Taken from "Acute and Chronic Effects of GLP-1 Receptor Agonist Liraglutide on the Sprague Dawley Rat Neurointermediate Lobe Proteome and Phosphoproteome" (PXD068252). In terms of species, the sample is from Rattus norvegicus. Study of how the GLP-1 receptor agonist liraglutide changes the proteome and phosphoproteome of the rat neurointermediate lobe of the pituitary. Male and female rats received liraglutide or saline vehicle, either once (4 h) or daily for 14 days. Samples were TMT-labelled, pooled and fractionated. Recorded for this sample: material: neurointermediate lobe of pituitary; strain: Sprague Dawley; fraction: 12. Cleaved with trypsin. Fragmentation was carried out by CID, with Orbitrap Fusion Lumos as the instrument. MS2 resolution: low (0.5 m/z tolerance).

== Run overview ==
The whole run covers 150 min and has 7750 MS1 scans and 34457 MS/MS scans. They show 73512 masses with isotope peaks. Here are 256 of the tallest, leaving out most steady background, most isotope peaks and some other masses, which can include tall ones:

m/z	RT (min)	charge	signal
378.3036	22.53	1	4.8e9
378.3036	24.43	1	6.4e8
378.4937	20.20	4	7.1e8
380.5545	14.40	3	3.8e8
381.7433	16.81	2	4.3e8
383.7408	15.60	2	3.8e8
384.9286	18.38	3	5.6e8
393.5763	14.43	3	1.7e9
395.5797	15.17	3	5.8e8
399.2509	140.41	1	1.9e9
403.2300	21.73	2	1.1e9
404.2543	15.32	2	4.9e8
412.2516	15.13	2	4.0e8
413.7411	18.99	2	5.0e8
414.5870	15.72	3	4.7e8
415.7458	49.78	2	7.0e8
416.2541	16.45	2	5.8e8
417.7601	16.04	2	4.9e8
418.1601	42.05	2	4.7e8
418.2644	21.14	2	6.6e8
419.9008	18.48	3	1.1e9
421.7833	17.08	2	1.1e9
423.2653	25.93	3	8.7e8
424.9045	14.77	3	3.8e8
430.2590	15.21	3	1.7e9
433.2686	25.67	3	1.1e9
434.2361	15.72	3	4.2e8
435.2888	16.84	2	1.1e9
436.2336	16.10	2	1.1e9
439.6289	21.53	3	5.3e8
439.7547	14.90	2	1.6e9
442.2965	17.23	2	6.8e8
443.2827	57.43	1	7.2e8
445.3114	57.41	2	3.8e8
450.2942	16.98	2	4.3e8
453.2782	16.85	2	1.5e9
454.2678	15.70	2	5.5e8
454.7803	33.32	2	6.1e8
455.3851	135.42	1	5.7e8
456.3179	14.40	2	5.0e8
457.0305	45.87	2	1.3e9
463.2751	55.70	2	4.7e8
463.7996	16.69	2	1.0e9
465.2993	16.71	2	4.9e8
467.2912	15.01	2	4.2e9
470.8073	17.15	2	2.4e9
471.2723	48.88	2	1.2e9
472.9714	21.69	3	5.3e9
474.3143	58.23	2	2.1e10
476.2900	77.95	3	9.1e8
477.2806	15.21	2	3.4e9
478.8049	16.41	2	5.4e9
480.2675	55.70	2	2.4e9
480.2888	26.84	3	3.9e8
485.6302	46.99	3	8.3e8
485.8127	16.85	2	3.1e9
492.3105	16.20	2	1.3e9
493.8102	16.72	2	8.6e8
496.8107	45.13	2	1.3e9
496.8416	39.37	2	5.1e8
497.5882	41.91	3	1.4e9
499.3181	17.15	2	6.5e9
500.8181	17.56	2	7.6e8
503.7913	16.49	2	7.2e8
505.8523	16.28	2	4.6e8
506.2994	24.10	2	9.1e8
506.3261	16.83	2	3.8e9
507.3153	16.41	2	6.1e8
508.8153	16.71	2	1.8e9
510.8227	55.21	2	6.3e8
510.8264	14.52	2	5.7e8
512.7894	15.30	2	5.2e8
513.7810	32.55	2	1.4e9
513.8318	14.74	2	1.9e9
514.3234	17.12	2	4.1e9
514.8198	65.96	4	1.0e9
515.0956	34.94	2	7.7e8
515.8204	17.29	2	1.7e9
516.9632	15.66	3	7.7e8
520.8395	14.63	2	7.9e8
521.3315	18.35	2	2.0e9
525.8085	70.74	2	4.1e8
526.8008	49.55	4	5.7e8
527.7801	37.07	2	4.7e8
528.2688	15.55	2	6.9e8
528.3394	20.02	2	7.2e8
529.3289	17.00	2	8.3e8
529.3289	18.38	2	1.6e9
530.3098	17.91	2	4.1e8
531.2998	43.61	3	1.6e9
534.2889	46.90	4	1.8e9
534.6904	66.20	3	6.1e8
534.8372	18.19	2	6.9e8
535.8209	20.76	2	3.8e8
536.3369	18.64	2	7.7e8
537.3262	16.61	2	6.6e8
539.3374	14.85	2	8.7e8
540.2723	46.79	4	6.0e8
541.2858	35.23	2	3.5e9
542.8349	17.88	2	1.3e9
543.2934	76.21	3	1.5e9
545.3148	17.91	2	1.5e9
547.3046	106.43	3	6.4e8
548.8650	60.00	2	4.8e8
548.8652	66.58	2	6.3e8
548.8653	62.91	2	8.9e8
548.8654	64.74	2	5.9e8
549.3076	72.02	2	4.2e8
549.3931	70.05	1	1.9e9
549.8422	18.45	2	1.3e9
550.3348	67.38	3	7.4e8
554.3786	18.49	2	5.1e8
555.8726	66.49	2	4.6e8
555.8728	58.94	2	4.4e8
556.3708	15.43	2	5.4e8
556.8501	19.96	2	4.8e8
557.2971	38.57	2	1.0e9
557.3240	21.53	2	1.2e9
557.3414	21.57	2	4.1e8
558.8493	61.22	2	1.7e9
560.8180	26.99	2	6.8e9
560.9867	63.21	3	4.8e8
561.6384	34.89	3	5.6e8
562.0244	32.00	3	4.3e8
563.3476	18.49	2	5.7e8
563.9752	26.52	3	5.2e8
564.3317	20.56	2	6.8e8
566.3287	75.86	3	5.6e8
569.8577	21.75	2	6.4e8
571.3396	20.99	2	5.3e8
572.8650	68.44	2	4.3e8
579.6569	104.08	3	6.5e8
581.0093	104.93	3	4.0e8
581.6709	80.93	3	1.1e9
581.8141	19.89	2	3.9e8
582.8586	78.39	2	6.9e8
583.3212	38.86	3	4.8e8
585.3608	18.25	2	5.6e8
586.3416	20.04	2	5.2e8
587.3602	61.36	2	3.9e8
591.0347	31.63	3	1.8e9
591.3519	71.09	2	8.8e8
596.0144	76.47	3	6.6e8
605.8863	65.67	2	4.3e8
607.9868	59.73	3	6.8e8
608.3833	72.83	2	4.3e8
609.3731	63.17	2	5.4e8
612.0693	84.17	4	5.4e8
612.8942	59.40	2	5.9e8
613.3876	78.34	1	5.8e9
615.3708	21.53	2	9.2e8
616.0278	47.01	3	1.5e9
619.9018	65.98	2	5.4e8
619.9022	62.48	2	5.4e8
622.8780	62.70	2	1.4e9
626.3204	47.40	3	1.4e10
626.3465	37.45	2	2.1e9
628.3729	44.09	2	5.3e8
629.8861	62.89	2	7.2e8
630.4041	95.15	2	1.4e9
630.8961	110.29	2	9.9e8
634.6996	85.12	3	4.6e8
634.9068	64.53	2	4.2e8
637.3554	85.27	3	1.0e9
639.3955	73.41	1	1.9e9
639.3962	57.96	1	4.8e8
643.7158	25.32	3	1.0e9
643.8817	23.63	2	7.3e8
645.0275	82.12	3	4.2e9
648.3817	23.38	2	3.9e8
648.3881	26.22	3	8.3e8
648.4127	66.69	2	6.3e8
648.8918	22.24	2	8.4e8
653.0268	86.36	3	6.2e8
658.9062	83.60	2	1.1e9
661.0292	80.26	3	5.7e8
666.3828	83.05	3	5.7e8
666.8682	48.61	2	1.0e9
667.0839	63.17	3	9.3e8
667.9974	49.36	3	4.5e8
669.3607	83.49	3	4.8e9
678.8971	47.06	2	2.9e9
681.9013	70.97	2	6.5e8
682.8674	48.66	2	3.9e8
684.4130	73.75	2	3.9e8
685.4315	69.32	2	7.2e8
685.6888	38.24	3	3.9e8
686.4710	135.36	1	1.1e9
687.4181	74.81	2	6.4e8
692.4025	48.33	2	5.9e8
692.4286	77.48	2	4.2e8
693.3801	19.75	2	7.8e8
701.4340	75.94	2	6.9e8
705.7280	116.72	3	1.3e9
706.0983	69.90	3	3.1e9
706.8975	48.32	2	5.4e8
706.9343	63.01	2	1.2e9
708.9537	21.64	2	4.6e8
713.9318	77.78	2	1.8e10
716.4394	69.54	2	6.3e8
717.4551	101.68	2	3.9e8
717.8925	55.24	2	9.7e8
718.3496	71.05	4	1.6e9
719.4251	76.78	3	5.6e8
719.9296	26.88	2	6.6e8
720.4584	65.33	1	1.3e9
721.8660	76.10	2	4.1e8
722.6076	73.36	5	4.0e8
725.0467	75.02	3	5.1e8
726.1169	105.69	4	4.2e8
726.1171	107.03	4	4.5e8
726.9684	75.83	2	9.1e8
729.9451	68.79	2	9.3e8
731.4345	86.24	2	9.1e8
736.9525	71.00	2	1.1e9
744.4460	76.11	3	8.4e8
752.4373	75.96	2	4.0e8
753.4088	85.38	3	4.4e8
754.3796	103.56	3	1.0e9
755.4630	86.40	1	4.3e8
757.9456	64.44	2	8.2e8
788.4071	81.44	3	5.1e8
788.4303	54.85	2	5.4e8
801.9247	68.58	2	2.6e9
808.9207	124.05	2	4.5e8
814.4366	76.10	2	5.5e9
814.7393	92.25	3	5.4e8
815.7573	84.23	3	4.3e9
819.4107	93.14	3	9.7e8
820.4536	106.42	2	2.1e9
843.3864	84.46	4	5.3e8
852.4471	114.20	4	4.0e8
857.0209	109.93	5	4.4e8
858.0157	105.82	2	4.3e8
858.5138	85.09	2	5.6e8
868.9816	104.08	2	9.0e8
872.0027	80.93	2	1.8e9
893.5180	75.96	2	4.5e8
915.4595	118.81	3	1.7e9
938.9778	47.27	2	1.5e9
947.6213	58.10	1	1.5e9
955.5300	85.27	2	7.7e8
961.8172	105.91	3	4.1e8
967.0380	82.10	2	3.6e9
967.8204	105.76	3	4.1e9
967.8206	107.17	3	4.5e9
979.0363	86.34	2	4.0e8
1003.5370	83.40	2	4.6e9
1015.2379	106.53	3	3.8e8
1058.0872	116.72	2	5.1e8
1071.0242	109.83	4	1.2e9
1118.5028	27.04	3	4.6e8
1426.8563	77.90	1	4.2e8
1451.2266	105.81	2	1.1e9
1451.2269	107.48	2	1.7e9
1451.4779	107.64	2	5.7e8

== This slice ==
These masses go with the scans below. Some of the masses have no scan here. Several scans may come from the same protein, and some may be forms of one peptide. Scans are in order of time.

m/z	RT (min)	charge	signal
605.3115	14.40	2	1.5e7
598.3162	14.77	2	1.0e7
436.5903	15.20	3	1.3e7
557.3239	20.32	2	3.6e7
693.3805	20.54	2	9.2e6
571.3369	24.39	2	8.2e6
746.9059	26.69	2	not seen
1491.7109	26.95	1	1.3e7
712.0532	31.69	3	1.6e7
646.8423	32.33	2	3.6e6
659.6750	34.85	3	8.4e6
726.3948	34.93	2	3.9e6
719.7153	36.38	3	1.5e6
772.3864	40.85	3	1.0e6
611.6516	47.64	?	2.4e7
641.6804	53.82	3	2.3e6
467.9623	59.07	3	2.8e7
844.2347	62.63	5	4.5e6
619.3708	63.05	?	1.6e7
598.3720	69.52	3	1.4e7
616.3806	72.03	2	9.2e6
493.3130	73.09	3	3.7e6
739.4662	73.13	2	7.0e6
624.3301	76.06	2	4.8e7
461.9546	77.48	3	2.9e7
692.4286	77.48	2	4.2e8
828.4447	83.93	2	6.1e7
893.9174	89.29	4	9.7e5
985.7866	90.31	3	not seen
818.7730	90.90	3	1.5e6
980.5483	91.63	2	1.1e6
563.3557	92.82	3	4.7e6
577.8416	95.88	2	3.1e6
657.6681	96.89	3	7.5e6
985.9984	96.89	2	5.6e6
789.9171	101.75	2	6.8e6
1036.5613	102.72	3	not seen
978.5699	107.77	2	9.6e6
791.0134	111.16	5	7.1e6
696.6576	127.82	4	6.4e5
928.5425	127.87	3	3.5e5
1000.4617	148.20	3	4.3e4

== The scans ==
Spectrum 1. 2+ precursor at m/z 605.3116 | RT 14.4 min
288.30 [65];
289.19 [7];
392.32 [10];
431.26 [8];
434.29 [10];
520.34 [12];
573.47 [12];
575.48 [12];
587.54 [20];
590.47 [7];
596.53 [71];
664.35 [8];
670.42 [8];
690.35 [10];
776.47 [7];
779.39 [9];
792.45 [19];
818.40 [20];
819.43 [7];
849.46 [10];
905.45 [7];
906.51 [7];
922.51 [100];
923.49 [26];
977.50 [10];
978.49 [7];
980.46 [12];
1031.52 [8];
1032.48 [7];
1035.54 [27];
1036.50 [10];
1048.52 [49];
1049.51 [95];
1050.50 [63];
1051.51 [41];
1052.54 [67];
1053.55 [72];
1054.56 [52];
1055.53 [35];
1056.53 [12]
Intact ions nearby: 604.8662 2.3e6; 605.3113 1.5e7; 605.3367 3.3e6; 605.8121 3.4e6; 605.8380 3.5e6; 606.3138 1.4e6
Peak labels: 392.32 b1, 431.26 b2-H2O, 520.34 b3, 596.53 prec-H2O^2+, 664.35 b5, 690.35 y8, 792.45 b7, 818.40 y10, 819.43 y10 13C, 849.46 b8, 906.51 b9, 1035.54 b10, 1036.50 b10 13C
ID: (+304.21)-SGAGSGAGGER
Confidence: 90%
Close rivals: none in contention

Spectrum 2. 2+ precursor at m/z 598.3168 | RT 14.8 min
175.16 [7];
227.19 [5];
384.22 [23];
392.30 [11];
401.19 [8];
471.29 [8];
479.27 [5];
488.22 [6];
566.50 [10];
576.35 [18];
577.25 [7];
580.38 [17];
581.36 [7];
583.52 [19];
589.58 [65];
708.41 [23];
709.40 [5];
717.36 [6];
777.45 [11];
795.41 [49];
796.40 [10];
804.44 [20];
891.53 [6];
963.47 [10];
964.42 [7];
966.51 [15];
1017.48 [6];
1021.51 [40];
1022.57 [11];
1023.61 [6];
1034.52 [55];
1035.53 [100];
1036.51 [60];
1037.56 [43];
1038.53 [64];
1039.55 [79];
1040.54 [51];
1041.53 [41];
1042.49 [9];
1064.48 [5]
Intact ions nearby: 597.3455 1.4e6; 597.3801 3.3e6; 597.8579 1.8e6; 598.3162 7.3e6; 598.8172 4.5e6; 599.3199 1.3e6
Peak labels: 175.16 y1, 384.22 y3-NH3, 392.30 b1, 401.19 y3, 471.29 y4-NH3, 479.27 b2, 488.22 y4, 580.38 b3, 581.36 b3 13C, 589.58 prec-H2O^2+, 708.41 b4, 709.40 b4 13C, 717.36 y6, 777.45 b5-H2O, 795.41 b5, 796.40 b5 13C, 804.44 y7, 1021.51 b7, 1022.57 b7 13C
ID: (+304.21)-SSTQSPER
Confidence: 99%
Close rivals: none in contention

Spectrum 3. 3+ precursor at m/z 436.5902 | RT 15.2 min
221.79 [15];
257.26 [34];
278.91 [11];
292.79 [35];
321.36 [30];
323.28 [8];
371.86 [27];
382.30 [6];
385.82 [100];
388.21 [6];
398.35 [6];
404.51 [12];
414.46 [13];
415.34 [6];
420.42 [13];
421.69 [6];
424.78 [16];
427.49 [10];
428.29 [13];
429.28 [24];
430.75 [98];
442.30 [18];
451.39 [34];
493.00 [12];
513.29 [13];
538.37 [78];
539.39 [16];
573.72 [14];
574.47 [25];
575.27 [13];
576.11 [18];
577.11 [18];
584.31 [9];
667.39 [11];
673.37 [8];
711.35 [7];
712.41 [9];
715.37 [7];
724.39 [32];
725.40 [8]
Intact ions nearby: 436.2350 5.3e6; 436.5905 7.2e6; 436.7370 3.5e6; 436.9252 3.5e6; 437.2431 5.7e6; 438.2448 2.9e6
Peak labels: 221.79 b1^2+, 257.26 b2^2+, 292.79 b3^2+, 321.36 b4^2+, 385.82 b5^2+, 398.35 y5^2+, 420.42 b6-H2O^2+, 424.78 y6-H2O^2+, 429.28 b6^2+, 430.75 prec-H2O^3+, 442.30 b1, 451.39 y1, 513.29 b2, 538.37 y2, 539.39 y2 13C, 584.31 b3, 667.39 y3, 724.39 y4, 725.40 y4 13C
ID: (+304.21)-HAAGESK(+304.21)
Confidence: 99%
Close rivals: none in contention

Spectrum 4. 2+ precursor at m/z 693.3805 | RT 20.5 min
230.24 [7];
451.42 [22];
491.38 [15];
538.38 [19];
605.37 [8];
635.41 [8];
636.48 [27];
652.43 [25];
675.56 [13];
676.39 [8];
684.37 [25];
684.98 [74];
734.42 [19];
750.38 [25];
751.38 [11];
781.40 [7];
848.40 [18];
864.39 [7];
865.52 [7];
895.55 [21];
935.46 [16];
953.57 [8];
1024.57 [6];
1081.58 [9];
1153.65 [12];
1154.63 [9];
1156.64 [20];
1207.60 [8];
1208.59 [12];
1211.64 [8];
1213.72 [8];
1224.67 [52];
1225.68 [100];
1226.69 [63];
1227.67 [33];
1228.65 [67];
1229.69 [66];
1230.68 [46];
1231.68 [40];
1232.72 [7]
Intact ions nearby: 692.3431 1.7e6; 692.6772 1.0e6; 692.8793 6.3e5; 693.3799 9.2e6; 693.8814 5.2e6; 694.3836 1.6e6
Peak labels: 451.42 y1, 491.38 b2, 538.38 y2, 605.37 b3, 635.41 y3-NH3, 652.43 y3, 684.37 prec-H2O^2+, 734.42 b4, 781.40 y4, 848.40 b5, 895.55 y5, 935.46 b6, 1024.57 y6
ID: (+304.21)-GENENSK(+304.21)
Confidence: 99%
Close rivals: none in contention

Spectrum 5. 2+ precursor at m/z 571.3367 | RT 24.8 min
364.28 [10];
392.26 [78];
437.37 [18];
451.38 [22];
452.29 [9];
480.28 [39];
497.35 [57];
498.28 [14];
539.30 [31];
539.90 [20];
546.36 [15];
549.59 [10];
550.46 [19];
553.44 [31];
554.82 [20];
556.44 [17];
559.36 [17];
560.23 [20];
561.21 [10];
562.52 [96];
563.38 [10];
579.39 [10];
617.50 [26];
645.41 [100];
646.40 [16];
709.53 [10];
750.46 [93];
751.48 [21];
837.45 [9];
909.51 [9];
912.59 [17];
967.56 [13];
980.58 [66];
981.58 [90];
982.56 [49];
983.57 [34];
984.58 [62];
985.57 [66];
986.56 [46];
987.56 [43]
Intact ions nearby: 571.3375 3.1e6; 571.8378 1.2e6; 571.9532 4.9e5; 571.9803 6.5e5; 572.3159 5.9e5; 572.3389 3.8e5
Peak labels: 364.28 a1, 392.26 b1, 497.35 y4, 498.28 y4 13C, 546.36 b3, 562.52 prec-H2O^2+, 579.39 y5-NH3, 645.41 b4, 646.40 b4 13C, 750.46 y7, 751.48 y7 13C, 967.56 b7
ID: (+304.21)-SPGVPPQR
Confidence: 95%
Close rivals: none in contention

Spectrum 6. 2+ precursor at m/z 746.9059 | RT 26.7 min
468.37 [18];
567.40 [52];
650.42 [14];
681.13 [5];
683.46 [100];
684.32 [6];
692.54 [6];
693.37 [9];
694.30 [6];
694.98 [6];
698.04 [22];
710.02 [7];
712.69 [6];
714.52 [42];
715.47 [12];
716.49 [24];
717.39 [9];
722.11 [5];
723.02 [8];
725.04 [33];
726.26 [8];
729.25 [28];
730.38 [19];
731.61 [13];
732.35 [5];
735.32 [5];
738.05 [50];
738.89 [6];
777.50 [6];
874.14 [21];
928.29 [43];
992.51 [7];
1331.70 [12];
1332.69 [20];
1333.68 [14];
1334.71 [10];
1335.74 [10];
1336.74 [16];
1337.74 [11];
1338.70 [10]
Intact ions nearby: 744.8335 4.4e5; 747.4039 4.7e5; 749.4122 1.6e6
Peak labels: 716.49 y6, 717.39 y6 13C, 738.05 prec-H2O^2+, 777.50 b5, 992.51 b7
ID: (+304.21)-GTSNLSQQTPR
Confidence: 60%
Close rivals: anything else (confidence 40%)

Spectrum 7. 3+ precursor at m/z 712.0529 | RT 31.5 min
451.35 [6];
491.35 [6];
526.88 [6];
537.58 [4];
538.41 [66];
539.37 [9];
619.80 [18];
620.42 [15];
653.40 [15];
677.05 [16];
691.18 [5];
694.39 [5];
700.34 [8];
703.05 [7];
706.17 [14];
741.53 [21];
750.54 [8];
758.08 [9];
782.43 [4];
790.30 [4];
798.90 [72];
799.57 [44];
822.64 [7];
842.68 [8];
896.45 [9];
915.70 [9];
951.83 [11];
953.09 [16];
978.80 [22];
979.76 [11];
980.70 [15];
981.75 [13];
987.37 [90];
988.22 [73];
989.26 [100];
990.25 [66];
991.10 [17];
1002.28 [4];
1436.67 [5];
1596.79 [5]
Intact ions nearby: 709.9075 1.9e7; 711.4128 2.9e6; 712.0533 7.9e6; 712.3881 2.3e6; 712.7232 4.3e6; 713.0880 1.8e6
Compared with scan 4, the neutral mass is about 748.39 Da heavier. The peaks in common include scan 4's b2, y1 and y2. Shifted by that mass: that scan's b5 to 1596.79 (b9 here).
Peak labels: 451.35 y1, 491.35 b2, 526.88 b4^2+, 538.41 y2, 539.37 y2 13C, 619.80 b6^2+, 620.42 b3, 653.40 y3, 677.05 b7^2+, 706.17 prec-H2O^3+, 741.53 b8^2+, 758.08 y8^2+, 782.43 y4, 798.90 b9^2+, 822.64 y9^2+, 842.68 b10^2+, 896.45 y5, 1596.79 b9
ID: (+304.21)-GEEK(+304.21)GENEN(+0.98)SK(+304.21)
Confidence: 99%
Close rivals: none in contention

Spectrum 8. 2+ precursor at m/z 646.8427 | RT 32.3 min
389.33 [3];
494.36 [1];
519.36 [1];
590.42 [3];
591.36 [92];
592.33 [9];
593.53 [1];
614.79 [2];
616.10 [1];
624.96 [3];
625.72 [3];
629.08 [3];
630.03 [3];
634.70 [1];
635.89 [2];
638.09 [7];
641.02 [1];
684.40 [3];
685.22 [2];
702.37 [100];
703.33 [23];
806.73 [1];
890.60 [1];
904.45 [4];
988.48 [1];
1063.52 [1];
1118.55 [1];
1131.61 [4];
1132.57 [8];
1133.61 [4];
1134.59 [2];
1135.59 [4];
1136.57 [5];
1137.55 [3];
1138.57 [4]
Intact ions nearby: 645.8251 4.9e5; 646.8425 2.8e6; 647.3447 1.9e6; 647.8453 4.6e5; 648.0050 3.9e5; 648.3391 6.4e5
Peak labels: 389.33 y3, 591.36 b4, 592.33 b4 13C, 638.09 prec-H2O^2+, 684.40 y6-H2O, 702.37 y6, 703.33 y6 13C, 904.45 b7, 1118.55 b9
ID: (+304.21)-GGGDPSETLR
Confidence: 90%
Close rivals: none in contention

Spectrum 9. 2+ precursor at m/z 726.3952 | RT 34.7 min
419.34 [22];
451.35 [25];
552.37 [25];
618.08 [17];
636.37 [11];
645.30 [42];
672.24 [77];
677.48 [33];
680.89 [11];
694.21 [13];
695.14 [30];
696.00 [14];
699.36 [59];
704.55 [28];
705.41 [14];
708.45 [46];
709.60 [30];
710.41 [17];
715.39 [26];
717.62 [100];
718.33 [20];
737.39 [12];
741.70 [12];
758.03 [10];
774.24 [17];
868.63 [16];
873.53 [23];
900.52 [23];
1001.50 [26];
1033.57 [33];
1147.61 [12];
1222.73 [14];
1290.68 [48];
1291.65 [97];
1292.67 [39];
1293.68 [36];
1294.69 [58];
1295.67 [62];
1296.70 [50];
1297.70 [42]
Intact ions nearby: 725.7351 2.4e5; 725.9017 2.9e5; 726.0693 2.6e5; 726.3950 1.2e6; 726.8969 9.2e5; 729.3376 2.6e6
Peak labels: 419.34 b1, 451.35 y1, 552.37 y2, 636.37 b3, 715.39 y3, 717.62 prec-H2O^2+, 737.39 b4, 873.53 y5, 900.52 b5, 1001.50 b6, 1033.57 y6
ID: (+304.21)-NC(+57.02)GTYTK(+304.21)
Confidence: 99%
Close rivals: none in contention

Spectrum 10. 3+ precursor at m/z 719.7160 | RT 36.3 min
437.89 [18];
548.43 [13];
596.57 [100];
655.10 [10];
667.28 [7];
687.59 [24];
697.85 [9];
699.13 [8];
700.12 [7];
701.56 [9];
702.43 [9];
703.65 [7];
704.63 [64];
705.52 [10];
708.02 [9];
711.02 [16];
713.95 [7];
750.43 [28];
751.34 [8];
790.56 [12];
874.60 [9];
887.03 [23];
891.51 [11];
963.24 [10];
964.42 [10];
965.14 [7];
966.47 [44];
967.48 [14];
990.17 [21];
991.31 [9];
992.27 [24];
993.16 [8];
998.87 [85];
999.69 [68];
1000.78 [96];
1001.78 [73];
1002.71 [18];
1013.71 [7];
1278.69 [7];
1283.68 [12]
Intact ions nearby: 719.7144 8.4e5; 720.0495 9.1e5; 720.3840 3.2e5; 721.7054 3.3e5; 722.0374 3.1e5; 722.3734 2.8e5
Peak labels: 437.89 y5^2+, 596.57 y8^2+, 704.63 y10^2+, 713.95 prec-H2O^3+, 750.43 b5, 751.34 b5 13C, 790.56 y12^2+, 874.60 y5, 887.03 b12^2+, 966.47 b7, 967.48 b7 13C, 992.27 b14^2+, 1283.68 b10
ID: (+304.21)-GSEGDTDSTEGK(+304.21)PIR
Confidence: 90%
Close rivals: none in contention

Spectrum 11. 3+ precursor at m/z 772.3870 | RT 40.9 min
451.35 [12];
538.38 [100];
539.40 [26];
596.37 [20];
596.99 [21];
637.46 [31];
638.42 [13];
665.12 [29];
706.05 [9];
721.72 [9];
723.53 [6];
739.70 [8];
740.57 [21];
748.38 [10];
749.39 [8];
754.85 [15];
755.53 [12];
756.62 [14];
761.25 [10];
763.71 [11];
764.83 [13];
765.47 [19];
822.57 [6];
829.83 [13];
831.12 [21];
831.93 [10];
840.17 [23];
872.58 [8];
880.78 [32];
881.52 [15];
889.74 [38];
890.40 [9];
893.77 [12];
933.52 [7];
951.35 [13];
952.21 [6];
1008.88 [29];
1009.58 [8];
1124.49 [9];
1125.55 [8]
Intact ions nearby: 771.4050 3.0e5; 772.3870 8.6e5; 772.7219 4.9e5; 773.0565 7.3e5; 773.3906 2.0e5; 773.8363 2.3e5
Peak labels: 451.35 y1, 538.38 y2, 539.40 y2 13C, 596.37 y8^2+ or y13^3+, 637.46 y3, 638.42 y3 13C, 665.12 y9^2+, 706.05 y16^3+, 721.72 y10^2+, 764.83 y11^2+, 765.47 y4, 831.12 b15-H2O^2+, 840.17 b15^2+, 880.78 b16-H2O^2+ or b16-NH3^2+, 889.74 b16^2+, 893.77 y13^2+, 951.35 y14^2+, 1008.88 y15^2+, 1124.49 b10, 1125.55 b10 13C
ID: EAVDDQESLHPSNQQVSK(+304.21)
Confidence: 99%
Close rivals: none in contention

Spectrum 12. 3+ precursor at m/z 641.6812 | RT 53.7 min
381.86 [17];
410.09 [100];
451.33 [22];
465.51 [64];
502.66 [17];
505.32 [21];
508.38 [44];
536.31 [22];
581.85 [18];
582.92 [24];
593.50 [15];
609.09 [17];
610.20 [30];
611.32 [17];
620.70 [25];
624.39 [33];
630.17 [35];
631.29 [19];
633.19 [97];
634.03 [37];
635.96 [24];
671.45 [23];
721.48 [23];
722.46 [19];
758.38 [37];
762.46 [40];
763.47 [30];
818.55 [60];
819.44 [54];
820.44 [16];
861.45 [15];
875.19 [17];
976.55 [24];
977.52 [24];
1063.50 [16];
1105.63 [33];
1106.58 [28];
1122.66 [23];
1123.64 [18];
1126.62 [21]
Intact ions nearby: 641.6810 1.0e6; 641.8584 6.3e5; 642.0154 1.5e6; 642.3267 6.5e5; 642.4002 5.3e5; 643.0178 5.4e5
Peak labels: 410.09 y7^2+, 505.32 b2, 624.39 y5, 635.96 prec-H2O^3+, 721.48 y6, 762.46 b4, 818.55 y7 or b12^2+, 861.45 b5, 875.19 b13^2+, 976.55 b6, 1105.63 b7, 1106.58 b7 13C
ID: (+304.21)-SLQEVDEPPQHALR
Confidence: 99%
Close rivals: none in contention

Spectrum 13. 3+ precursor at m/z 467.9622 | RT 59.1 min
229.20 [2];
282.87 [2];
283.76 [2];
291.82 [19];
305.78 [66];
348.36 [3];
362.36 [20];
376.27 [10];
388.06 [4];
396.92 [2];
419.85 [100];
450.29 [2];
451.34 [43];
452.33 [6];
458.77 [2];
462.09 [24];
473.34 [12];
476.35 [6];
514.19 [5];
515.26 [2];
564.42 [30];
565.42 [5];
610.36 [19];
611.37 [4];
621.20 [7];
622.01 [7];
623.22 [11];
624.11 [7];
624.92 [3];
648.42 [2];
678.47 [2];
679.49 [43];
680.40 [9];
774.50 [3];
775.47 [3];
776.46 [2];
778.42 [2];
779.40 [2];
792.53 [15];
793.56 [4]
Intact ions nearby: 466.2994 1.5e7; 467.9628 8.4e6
Peak labels: 282.87 y2^2+, 305.78 b3^2+, 348.36 a1, 362.36 b4^2+, 376.27 b1, 396.92 y4^2+, 419.85 b5^2+, 451.34 y1, 452.33 y1 13C, 462.09 prec-H2O^3+, 473.34 b2, 476.35 b6^2+, 564.42 y2, 565.42 y2 13C, 610.36 b3, 611.37 b3 13C, 679.49 y3, 680.40 y3 13C, 774.50 y4-H2O, 775.47 y4-NH3, 776.46 y4-NH3 13C, 792.53 y4, 793.56 y4 13C
ID: (+304.21)-APHLDLK(+304.21)
Confidence: 99%
Close rivals: none in contention

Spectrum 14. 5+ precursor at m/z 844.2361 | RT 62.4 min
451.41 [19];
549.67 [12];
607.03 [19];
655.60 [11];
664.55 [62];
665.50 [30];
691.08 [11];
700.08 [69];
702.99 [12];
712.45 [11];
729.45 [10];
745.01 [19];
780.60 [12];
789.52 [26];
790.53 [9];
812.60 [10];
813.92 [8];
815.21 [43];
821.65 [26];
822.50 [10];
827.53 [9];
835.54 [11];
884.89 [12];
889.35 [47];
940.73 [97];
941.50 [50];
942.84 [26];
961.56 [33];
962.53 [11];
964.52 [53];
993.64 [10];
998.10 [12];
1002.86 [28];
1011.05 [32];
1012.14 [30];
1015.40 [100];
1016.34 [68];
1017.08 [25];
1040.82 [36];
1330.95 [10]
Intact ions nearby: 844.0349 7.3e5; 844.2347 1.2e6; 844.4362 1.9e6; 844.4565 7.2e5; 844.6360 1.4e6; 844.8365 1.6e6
Peak labels: 451.41 y1, 607.03 b8^2+, 664.55 b9^2+, 665.50 y3, 700.08 b10^2+ or y7^2+, 780.60 y4, 789.52 b4, 790.53 b4 13C, 813.92 b12^2+, 821.65 y9^2+ or y14^3+, 940.73 y17^3+ or b20^3+, 961.56 b6, 962.53 b6 13C, 964.52 y18^3+, 993.64 b15^2+, 1002.86 y19^3+, 1040.82 y20^3+
ID: (+304.21)-QNLEGDHNDAPMETEASK(+304.21)NEGK(+304.21)EDVDK(+304.21)
Confidence: 99%
Close rivals: none in contention

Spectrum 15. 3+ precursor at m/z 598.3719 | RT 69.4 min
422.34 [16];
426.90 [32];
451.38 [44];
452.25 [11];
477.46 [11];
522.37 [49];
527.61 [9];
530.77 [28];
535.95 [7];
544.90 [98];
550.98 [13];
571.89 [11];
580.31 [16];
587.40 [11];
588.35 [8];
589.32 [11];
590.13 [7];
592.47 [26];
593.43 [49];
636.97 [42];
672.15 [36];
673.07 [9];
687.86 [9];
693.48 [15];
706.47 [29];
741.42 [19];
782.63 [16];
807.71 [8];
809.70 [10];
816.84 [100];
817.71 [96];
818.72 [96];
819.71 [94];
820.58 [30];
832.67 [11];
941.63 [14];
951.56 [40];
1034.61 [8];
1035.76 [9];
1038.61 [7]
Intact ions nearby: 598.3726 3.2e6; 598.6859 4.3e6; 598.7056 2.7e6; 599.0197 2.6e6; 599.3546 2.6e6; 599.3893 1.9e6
Peak labels: 426.90 b2^2+, 451.38 y1, 452.25 y1 13C, 477.46 b3^2+, 550.98 b4^2+, 580.31 y2, 592.47 prec-H2O^3+, 672.15 b6^2+, 693.48 y3, 941.63 y5, 1038.61 y6-H2O
ID: (+304.21)-K(+304.21)DTFLEK(+304.21)
Confidence: 90%
Close rivals: none in contention

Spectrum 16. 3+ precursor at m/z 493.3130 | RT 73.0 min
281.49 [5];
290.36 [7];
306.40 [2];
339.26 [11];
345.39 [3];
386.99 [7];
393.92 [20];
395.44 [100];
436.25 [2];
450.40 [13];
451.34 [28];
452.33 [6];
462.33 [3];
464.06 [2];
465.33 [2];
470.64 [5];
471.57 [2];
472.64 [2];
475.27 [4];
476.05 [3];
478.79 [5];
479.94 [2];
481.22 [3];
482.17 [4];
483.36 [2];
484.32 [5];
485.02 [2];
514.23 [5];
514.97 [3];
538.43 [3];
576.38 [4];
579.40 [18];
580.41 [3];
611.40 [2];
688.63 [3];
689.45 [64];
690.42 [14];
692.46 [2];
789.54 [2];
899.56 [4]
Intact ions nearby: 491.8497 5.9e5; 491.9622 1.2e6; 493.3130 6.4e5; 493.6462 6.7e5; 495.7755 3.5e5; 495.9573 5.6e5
Peak labels: 393.92 b5^2+, 395.44 y4^2+, 450.40 b6^2+, 451.34 y1, 452.33 y1 13C, 576.38 b3, 579.40 y2, 580.41 y2 13C, 689.45 b4, 690.42 b4 13C, 692.46 y3, 789.54 y4, 899.56 b6
ID: (+304.21)-AEALPLQK(+304.21)
Confidence: 99%
Close rivals: none in contention

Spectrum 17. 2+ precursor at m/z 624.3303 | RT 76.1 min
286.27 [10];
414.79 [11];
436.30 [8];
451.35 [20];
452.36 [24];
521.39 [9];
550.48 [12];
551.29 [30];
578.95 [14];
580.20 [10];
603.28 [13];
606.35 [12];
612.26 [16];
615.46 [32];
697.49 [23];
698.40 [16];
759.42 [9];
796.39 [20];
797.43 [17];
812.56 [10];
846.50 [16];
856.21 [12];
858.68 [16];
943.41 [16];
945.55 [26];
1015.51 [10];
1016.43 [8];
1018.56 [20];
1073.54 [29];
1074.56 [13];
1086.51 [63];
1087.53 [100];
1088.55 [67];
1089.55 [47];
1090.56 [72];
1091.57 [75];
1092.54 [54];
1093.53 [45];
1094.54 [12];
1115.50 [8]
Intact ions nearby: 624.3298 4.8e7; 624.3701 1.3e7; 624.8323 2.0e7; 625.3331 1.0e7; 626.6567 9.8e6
Peak labels: 286.27 y2-NH3, 452.36 b1, 612.26 b2, 615.46 prec-H2O^2+, 759.42 b3, 796.39 y6, 846.50 b4, 945.55 b5, 1073.54 b6, 1074.56 b6 13C
ID: (+304.21)-FC(+57.02)FSVQR
Confidence: 90%
Close rivals: none in contention

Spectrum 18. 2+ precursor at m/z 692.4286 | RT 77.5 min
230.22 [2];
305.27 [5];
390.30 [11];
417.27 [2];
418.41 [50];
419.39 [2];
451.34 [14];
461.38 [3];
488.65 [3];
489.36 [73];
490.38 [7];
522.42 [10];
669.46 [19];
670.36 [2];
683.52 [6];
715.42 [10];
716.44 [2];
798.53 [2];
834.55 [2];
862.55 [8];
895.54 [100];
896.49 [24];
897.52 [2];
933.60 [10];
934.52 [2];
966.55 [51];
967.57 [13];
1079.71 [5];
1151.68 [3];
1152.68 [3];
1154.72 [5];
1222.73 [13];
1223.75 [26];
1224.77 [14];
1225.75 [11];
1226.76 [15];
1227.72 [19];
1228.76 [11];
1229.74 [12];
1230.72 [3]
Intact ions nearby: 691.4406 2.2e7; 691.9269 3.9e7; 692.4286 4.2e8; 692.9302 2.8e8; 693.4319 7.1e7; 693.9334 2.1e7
Peak labels: 390.30 a1, 418.41 b1, 419.39 b1 13C, 451.34 y1, 461.38 a2, 489.36 b2, 490.38 b2 13C, 522.42 y2, 669.46 y3, 670.36 y3 13C, 683.52 prec-H2O^2+, 715.42 b4, 716.44 b4 13C, 798.53 y4, 834.55 a5, 862.55 b5, 895.54 y5, 896.49 y5 13C, 933.60 b6, 934.52 b6 13C, 966.55 y6, 967.57 y6 13C
ID: (+304.21)-LAPEFAK(+304.21)
Confidence: 99%
Close rivals: none in contention

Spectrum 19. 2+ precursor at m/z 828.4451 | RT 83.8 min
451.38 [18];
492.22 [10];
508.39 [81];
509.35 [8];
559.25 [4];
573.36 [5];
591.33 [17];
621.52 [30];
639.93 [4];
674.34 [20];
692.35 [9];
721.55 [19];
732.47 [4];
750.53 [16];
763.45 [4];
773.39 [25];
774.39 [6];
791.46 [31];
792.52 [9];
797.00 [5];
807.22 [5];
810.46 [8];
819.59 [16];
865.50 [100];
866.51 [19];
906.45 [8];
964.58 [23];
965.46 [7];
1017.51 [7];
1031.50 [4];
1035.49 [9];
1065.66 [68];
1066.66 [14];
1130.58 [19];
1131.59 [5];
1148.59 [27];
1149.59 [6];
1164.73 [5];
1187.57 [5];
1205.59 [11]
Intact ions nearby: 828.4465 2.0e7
Peak labels: 451.38 y1, 492.22 b5, 508.39 y2, 509.35 y2 13C, 573.36 b6-H2O, 591.33 b6, 621.52 y3, 639.93 y10^2+, 674.34 b7-H2O, 692.35 b7, 721.55 y11^2+, 732.47 y4-H2O, 750.53 y4, 763.45 a8, 773.39 b8-H2O, 774.39 b8-H2O 13C, 791.46 b8, 792.52 b8 13C, 819.59 prec-H2O^2+, 865.50 y5, 866.51 y5 13C, 906.45 b9, 964.58 y6, 965.46 y6 13C, 1017.51 b10-H2O, 1035.49 b10, 1065.66 y7, 1066.66 y7 13C, 1130.58 b11-H2O, 1148.59 b11, 1149.59 b11 13C, 1164.73 y8, 1187.57 b12-H2O, 1205.59 b12
ID: VDYGGVTVDELGK(+304.21)
Confidence: 99%
Close rivals: none in contention

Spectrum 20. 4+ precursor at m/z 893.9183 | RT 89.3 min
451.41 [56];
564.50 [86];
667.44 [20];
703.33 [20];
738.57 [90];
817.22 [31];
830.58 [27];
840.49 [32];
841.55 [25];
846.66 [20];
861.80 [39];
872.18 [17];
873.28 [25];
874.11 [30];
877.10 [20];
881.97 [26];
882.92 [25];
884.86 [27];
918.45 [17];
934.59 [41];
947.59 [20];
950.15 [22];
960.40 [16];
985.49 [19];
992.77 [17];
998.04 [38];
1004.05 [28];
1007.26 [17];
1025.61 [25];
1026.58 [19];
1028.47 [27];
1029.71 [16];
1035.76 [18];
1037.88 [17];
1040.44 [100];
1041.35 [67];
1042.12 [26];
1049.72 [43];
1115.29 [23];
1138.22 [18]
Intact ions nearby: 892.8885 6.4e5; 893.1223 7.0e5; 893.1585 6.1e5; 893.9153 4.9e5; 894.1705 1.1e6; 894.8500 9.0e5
Peak labels: 451.41 y1, 564.50 y2, 703.33 b6, 738.57 y11^2+, 840.49 b15^2+, 846.66 y13^2+, 918.45 b8, 947.59 y15^2+, 1040.44 b19-H2O^2+, 1049.72 b19^2+
ID: ESPC(+57.02)TQSQDSC(+57.02)SLQASDSEPVGLC(+57.02)QGSLIK(+304.21)
Confidence: 60%
Close rivals: anything else (confidence 40%)

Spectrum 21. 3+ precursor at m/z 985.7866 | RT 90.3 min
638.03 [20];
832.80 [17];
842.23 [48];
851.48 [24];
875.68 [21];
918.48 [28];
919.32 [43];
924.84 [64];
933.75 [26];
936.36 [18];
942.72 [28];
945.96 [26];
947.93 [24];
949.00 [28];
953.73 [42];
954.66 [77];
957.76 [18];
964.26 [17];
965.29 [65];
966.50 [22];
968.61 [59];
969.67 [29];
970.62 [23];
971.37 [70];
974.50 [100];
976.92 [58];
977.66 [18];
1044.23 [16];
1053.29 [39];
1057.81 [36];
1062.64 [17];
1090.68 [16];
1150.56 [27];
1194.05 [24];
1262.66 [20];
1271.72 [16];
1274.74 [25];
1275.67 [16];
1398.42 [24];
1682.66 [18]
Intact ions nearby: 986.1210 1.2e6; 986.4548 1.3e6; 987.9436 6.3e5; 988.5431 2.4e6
Peak labels: -
ID: unidentified

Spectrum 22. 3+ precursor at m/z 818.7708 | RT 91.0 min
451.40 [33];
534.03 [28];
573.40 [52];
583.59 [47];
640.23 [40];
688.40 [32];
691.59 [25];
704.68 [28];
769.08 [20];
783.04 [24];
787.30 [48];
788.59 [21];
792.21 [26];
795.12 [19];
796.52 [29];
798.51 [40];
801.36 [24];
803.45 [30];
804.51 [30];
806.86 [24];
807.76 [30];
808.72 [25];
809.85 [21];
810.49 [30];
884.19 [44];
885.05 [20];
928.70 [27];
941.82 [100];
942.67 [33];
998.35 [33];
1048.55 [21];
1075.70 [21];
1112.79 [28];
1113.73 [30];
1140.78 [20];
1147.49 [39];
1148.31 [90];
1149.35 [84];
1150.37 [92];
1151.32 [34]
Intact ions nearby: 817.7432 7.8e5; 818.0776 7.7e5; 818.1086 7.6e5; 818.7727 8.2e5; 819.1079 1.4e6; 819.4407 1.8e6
Peak labels: 534.03 b4^2+, 573.40 y4, 583.59 b5^2+, 640.23 b6^2+, 688.40 y5, 704.68 b7^2+, 769.08 b8^2+, 795.12 y13^2+, 803.45 y6, 884.19 b10^2+, 941.82 b11^2+, 998.35 b12^2+, 1048.55 b4-H2O, 1140.78 b14^2+
ID: (+304.21)-EK(+304.21)EAVLEEDDDLWVR
Confidence: 99%
Close rivals: none in contention

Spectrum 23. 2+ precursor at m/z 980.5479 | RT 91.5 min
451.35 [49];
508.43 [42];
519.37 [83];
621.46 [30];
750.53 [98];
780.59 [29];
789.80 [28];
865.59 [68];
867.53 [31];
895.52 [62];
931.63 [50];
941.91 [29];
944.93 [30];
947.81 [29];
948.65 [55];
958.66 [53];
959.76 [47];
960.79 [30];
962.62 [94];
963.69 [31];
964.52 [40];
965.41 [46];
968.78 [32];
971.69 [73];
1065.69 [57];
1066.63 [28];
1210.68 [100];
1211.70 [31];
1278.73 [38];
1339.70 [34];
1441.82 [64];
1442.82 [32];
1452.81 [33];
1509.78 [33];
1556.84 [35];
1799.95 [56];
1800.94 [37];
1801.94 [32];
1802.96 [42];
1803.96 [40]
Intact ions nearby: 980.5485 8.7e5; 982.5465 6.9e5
Relative to scan 19, this peptide measures about 304.21 Da heavier. Recurring here: scan 19's y1, y2, y3, y4, y5, y6 and y7. Shifted by that mass: that scan's b6 to 895.52, b9 to 1210.68, b10 to 1339.70, b11 to 1452.81, b12 to 1509.78.
Peak labels: 451.35 y1, 508.43 y2, 519.37 b2, 621.46 y3, 750.53 y4, 865.59 y5, 895.52 b6, 964.52 y6, 971.69 prec-H2O^2+, 1065.69 y7, 1066.63 y7 13C, 1210.68 b9, 1211.70 b9 13C, 1278.73 y10, 1339.70 b10, 1441.82 y11, 1442.82 y11 13C, 1452.81 b11, 1509.78 b12, 1556.84 y12
ID: (+304.21)-VDYGGVTVDELGK(+304.21)
Confidence: 99%
Close rivals: none in contention

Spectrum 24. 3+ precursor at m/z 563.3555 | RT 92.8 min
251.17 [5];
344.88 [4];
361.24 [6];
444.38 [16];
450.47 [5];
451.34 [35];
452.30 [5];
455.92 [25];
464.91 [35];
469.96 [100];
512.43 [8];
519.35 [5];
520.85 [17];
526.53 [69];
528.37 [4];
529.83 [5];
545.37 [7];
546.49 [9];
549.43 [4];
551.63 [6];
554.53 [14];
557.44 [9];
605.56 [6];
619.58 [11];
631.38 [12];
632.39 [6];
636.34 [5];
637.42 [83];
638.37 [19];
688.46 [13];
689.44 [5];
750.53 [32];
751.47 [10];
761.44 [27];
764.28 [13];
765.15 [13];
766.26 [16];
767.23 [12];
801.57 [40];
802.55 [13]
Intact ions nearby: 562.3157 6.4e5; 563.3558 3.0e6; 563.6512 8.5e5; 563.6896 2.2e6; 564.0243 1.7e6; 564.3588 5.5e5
Peak labels: 344.88 b4^2+, 444.38 y4^2+, 451.34 y1, 452.30 y1 13C, 469.96 b6^2+, 526.53 b7^2+, 528.37 b2-H2O, 546.49 b2, 557.44 prec-H2O^3+, 619.58 b8^2+, 637.42 y2, 638.37 y2 13C, 688.46 b4, 689.44 b4 13C, 750.53 y3, 751.47 y3 13C, 801.57 b5, 802.55 b5 13C
ID: (+304.21)-IQAALHLWK(+304.21)
Confidence: 99%
Close rivals: none in contention

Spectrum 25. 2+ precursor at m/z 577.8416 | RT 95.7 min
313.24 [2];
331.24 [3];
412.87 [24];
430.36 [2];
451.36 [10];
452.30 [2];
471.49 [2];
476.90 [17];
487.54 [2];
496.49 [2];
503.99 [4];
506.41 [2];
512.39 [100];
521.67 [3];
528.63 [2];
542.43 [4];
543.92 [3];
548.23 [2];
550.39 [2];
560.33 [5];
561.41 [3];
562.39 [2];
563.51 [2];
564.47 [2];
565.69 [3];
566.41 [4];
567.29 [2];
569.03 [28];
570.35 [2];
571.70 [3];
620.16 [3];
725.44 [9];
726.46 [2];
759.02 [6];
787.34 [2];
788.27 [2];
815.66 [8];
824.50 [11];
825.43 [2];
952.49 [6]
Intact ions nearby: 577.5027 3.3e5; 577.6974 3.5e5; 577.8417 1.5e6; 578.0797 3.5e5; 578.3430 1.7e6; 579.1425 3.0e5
Peak labels: -
ID: no peptide assigned

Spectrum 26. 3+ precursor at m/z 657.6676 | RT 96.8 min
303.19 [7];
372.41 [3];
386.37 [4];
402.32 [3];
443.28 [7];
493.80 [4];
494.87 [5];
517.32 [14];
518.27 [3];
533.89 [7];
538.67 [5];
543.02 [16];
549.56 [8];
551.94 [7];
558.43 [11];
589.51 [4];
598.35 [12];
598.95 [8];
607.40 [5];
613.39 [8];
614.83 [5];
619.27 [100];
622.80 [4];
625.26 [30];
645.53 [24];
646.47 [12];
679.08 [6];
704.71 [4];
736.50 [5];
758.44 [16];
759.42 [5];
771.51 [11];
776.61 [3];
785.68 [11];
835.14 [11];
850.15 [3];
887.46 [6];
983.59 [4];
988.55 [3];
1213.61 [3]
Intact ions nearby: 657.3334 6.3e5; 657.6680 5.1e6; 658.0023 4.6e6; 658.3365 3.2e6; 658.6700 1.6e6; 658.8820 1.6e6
Peak labels: 303.19 y2, 402.32 y3, 493.80 b7-H3PO4^2+, 494.87 y8^2+, 517.32 y4, 518.27 y4 13C, 533.89 b7-H2O^2+, 543.02 b7^2+ or y9-H2O^2+, 551.94 y9^2+, 558.43 b8-H3PO4^2+, 589.51 b3, 598.35 b8-H2O^2+, 607.40 b8^2+, 614.83 b9-H3PO4^2+, 625.26 prec-H3PO4^3+, 645.53 y5, 646.47 y5 13C, 679.08 b10-H3PO4^2+, 736.50 b11-H3PO4^2+, 758.44 y6, 759.42 y6 13C, 771.51 b5-H3PO4, 785.68 b11^2+, 835.14 b12^2+, 850.15 b13-H3PO4^2+, 887.46 y7, 983.59 b6, 988.55 y8, 1213.61 b8
ID: (+304.21)-NLGS(+79.97)INTELQDVQR
Confidence: 99%
Close rivals: none in contention

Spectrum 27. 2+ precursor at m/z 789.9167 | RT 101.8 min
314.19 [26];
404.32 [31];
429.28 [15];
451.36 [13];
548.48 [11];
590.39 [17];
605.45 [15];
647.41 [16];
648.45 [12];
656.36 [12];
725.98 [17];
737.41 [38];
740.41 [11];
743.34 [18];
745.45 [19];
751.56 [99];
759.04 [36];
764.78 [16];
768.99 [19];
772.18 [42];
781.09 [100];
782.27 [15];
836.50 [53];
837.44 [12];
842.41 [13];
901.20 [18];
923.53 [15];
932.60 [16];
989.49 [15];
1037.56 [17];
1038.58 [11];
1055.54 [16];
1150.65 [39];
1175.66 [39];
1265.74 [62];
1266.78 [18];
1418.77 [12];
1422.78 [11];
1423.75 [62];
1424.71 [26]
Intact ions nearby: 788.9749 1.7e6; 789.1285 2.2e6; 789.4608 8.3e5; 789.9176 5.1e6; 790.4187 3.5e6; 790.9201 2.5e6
Peak labels: 314.19 y3, 404.32 b1, 429.28 y4, 590.39 b2, 656.36 y6, 737.41 b3, 743.34 y7, 781.09 prec-H2O^2+, 836.50 b4, 837.44 b4 13C, 842.41 y8, 923.53 b5, 989.49 y9, 1037.56 b6, 1038.58 b6 13C, 1150.65 b7, 1175.66 y10, 1265.74 b8, 1266.78 b8 13C, 1423.75 b10, 1424.71 b10 13C
ID: (+304.21)-VWFVSNIDGTH
Confidence: 99%
Close rivals: none in contention

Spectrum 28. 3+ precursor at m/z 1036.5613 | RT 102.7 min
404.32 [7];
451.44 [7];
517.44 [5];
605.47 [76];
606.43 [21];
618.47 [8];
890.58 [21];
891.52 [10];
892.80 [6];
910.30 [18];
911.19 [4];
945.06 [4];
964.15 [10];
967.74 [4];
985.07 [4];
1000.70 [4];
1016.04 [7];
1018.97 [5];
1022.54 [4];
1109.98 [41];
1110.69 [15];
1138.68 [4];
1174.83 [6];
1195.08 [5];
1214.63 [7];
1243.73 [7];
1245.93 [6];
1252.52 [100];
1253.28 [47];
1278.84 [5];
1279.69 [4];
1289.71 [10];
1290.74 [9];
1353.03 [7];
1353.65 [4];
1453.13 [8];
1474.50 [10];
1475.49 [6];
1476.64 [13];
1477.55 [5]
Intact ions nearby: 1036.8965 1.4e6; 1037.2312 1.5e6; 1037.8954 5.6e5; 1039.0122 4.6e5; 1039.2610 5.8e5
Peak labels: 404.32 b1, 451.44 y1, 517.44 b2, 605.47 y3, 606.43 y3 13C, 618.47 b3, 890.58 y6, 891.52 y6 13C, 910.30 y14^2+, 967.74 y15^2+, 1109.98 b17^2+, 1174.83 b8, 1245.93 y20^2+, 1252.52 b20^2+, 1278.84 y9, 1279.69 y9 13C, 1289.71 b9, 1290.74 b9 13C, 1353.03 y22^2+
ID: (+304.21)-VLTPTQVMN(+0.98)RPSSISWDGLDPGK(+304.21)
Confidence: 95%
Close rivals: none in contention

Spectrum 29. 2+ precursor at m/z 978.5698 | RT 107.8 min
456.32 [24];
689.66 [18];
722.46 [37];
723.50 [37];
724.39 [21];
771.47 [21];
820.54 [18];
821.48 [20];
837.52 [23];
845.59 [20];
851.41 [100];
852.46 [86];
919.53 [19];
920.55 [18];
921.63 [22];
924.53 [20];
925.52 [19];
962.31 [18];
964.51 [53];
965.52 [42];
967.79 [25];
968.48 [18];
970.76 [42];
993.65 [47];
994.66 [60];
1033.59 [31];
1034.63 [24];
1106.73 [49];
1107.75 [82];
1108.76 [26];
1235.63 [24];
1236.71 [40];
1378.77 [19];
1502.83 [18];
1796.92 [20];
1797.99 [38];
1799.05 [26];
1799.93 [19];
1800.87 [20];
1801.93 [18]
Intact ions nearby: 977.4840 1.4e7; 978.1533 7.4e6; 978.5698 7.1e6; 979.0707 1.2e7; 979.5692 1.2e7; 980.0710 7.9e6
Peak labels: 722.46 y4, 820.54 b4, 837.52 y5, 919.53 b5, 924.53 y6, 1378.77 y10
ID: (+304.21)-C(+57.02)IIEVLSN(+0.98)ALSK(+304.21)
Confidence: 55%
Close rivals: anything else (confidence 45%)

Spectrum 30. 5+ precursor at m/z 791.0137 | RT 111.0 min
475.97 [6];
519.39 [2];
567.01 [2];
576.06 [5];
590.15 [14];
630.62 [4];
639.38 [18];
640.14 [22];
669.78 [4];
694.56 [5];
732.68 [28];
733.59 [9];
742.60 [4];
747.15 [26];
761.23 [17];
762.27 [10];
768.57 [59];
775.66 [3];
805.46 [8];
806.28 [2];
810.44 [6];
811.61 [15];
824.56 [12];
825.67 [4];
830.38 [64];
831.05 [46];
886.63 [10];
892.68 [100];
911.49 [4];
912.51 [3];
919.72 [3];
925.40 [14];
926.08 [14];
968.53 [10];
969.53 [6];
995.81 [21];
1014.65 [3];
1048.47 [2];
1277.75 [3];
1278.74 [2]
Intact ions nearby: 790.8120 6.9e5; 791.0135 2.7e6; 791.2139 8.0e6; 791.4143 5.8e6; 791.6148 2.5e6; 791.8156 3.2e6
Peak labels: 519.39 b2, 639.38 b9^2+, 732.68 b10^2+, 810.44 b4, 830.38 y20^3+, 911.49 b5, 912.51 b5 13C, 925.40 y22^3+, 968.53 b6, 1048.47 b7-NH3, 1277.75 b9, 1278.74 b9 13C
ID: (+304.21)-VDYQTGPIVWGEPGTN(+0.98)GQHAFYQLIHQGTK(+304.21)
Confidence: 65%
Close rivals: anything else (confidence 35%)

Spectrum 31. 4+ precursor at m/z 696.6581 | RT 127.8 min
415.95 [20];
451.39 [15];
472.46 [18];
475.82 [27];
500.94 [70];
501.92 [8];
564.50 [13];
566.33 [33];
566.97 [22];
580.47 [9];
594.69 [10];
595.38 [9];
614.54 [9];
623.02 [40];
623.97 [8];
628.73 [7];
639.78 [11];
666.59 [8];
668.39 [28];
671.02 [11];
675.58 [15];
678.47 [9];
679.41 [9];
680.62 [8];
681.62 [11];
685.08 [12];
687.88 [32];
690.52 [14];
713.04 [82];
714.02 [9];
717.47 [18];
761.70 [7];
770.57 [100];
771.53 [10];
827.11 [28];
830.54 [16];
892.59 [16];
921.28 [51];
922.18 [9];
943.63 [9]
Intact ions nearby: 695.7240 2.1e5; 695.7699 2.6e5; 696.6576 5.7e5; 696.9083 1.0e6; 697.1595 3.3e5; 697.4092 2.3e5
Peak labels: 451.39 y1, 500.94 b7^2+, 564.50 y4^2+, 566.33 b8^2+, 580.47 y2, 623.02 b9^2+, 628.73 y5^2+, 678.47 y3-NH3, 713.04 y7^2+, 717.47 b4, 761.70 y8-H2O^2+, 770.57 y8^2+, 827.11 y9^2+, 830.54 b5, 892.59 y10^2+, 921.28 y11^2+, 943.63 b6
ID: (+304.21)-DLAILLGMLDPAEK(+304.21)DEK(+304.21)
Confidence: 99%
Close rivals: none in contention

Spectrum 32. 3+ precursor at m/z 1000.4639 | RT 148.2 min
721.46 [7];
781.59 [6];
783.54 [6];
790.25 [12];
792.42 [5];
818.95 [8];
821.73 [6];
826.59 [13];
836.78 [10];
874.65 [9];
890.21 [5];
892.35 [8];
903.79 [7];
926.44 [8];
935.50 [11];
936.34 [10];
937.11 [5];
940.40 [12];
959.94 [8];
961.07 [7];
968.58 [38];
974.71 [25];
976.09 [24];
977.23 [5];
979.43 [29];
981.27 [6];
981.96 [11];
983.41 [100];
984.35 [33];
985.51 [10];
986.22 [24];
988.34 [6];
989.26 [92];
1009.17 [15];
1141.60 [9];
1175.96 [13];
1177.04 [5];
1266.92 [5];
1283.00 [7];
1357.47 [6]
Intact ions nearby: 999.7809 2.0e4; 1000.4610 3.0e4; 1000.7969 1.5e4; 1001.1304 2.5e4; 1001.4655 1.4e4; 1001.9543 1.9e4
Peak labels: -
ID: not identified

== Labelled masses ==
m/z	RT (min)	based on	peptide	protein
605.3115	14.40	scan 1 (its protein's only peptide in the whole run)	(+304.21)-SGAGSGAGGER	Snta1 (rests on one peptide)
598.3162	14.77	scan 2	(+304.21)-SSTQSPER	Vps13c
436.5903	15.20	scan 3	(+304.21)-HAAGESK(+304.21)	Chgb
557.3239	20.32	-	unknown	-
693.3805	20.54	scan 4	(+304.21)-GENENSK(+304.21)	Chgb
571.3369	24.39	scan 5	(+304.21)-SPGVPPQR	Fetub
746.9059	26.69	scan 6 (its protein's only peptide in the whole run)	(+304.21)-GTSNLSQQTPR (uncertain)	Tab2, if the peptide is right (rests on one peptide)
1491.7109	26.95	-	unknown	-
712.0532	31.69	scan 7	(+304.21)-GEEK(+304.21)GENEN(+0.98)SK(+304.21)	Chgb
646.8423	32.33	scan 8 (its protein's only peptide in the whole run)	(+304.21)-GGGDPSETLR	Arhgef18 (rests on one peptide)
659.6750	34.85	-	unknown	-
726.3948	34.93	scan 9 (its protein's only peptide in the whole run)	(+304.21)-NC(+57.02)GTYTK(+304.21)	Enpp1 (rests on one peptide)
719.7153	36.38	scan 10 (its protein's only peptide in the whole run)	(+304.21)-GSEGDTDSTEGK(+304.21)PIR	Crybg3 (rests on one peptide)
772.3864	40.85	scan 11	EAVDDQESLHPSNQQVSK(+304.21)	Chgb
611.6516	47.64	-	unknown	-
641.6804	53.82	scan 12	(+304.21)-SLQEVDEPPQHALR	Pebp1
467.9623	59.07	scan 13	(+304.21)-APHLDLK(+304.21)	Chgb
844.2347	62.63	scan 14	(+304.21)-QNLEGDHNDAPMETEASK(+304.21)NEGK(+304.21)EDVDK(+304.21)	Hspa4l
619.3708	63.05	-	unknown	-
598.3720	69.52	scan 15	(+304.21)-K(+304.21)DTFLEK(+304.21)	Vps13c
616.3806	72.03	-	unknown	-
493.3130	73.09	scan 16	(+304.21)-AEALPLQK(+304.21)	Itga6
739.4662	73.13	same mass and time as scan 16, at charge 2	(+304.21)-AEALPLQK(+304.21)	Itga6
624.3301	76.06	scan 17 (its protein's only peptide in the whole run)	(+304.21)-FC(+57.02)FSVQR	Cd99l2 (rests on one peptide)
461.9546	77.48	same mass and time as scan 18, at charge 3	(+304.21)-LAPEFAK(+304.21)	Prdx6
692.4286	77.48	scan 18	(+304.21)-LAPEFAK(+304.21)	Prdx6
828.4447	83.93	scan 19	VDYGGVTVDELGK(+304.21)	Pebp1
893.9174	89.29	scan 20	ESPC(+57.02)TQSQDSC(+57.02)SLQASDSEPVGLC(+57.02)QGSLIK(+304.21) (uncertain)	Fetub, if the peptide is right
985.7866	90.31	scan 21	unknown	-
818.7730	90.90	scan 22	(+304.21)-EK(+304.21)EAVLEEDDDLWVR	Stxbp3
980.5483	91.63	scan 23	(+304.21)-VDYGGVTVDELGK(+304.21)	Pebp1
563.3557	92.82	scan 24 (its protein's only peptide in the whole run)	(+304.21)-IQAALHLWK(+304.21)	Ttc39b (rests on one peptide)
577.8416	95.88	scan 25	unknown	-
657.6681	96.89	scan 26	(+304.21)-NLGS(+79.97)INTELQDVQR	Sec22b
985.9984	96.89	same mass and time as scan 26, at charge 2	(+304.21)-NLGS(+79.97)INTELQDVQR	Sec22b
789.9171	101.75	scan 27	(+304.21)-VWFVSNIDGTH	Gpi
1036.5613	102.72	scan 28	(+304.21)-VLTPTQVMN(+0.98)RPSSISWDGLDPGK(+304.21)	Pebp1
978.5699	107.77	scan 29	(+304.21)-C(+57.02)IIEVLSN(+0.98)ALSK(+304.21) (uncertain)	Chgb, if the peptide is right
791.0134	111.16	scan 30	(+304.21)-VDYQTGPIVWGEPGTN(+0.98)GQHAFYQLIHQGTK(+304.21) (uncertain)	Gpi, if the peptide is right
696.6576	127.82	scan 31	(+304.21)-DLAILLGMLDPAEK(+304.21)DEK(+304.21)	Prdx6
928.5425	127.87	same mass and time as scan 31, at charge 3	(+304.21)-DLAILLGMLDPAEK(+304.21)DEK(+304.21)	Prdx6
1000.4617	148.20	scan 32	unknown	-

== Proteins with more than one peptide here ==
- Scans 2 and 15: 2 peptides of Vacuolar protein sorting 13 homolog C (Vps13c, A0A8I5ZMR7). These scans cover residues 156-162 and 814-821 of its 3718 residues.
- Scans 3, 4, 7, 11 and 13: 5 peptides of Secretogranin-1 (Chgb, O35314). These scans cover residues 70-80, 131-148, 304-310 and 589-595 of its 675 residues. Scan 29 may belong here too.
- Scans 12, 19, 23 and 28: 3 peptides of Phosphatidylethanolamine-binding protein 1 (Pebp1, P31044). These scans cover residues 13-62 of its 187 residues.
- Scans 18 and 31: 2 peptides of Peroxiredoxin-6 (Prdx6, O35244). These scans cover residues 57-63 and 109-125 of its 224 residues.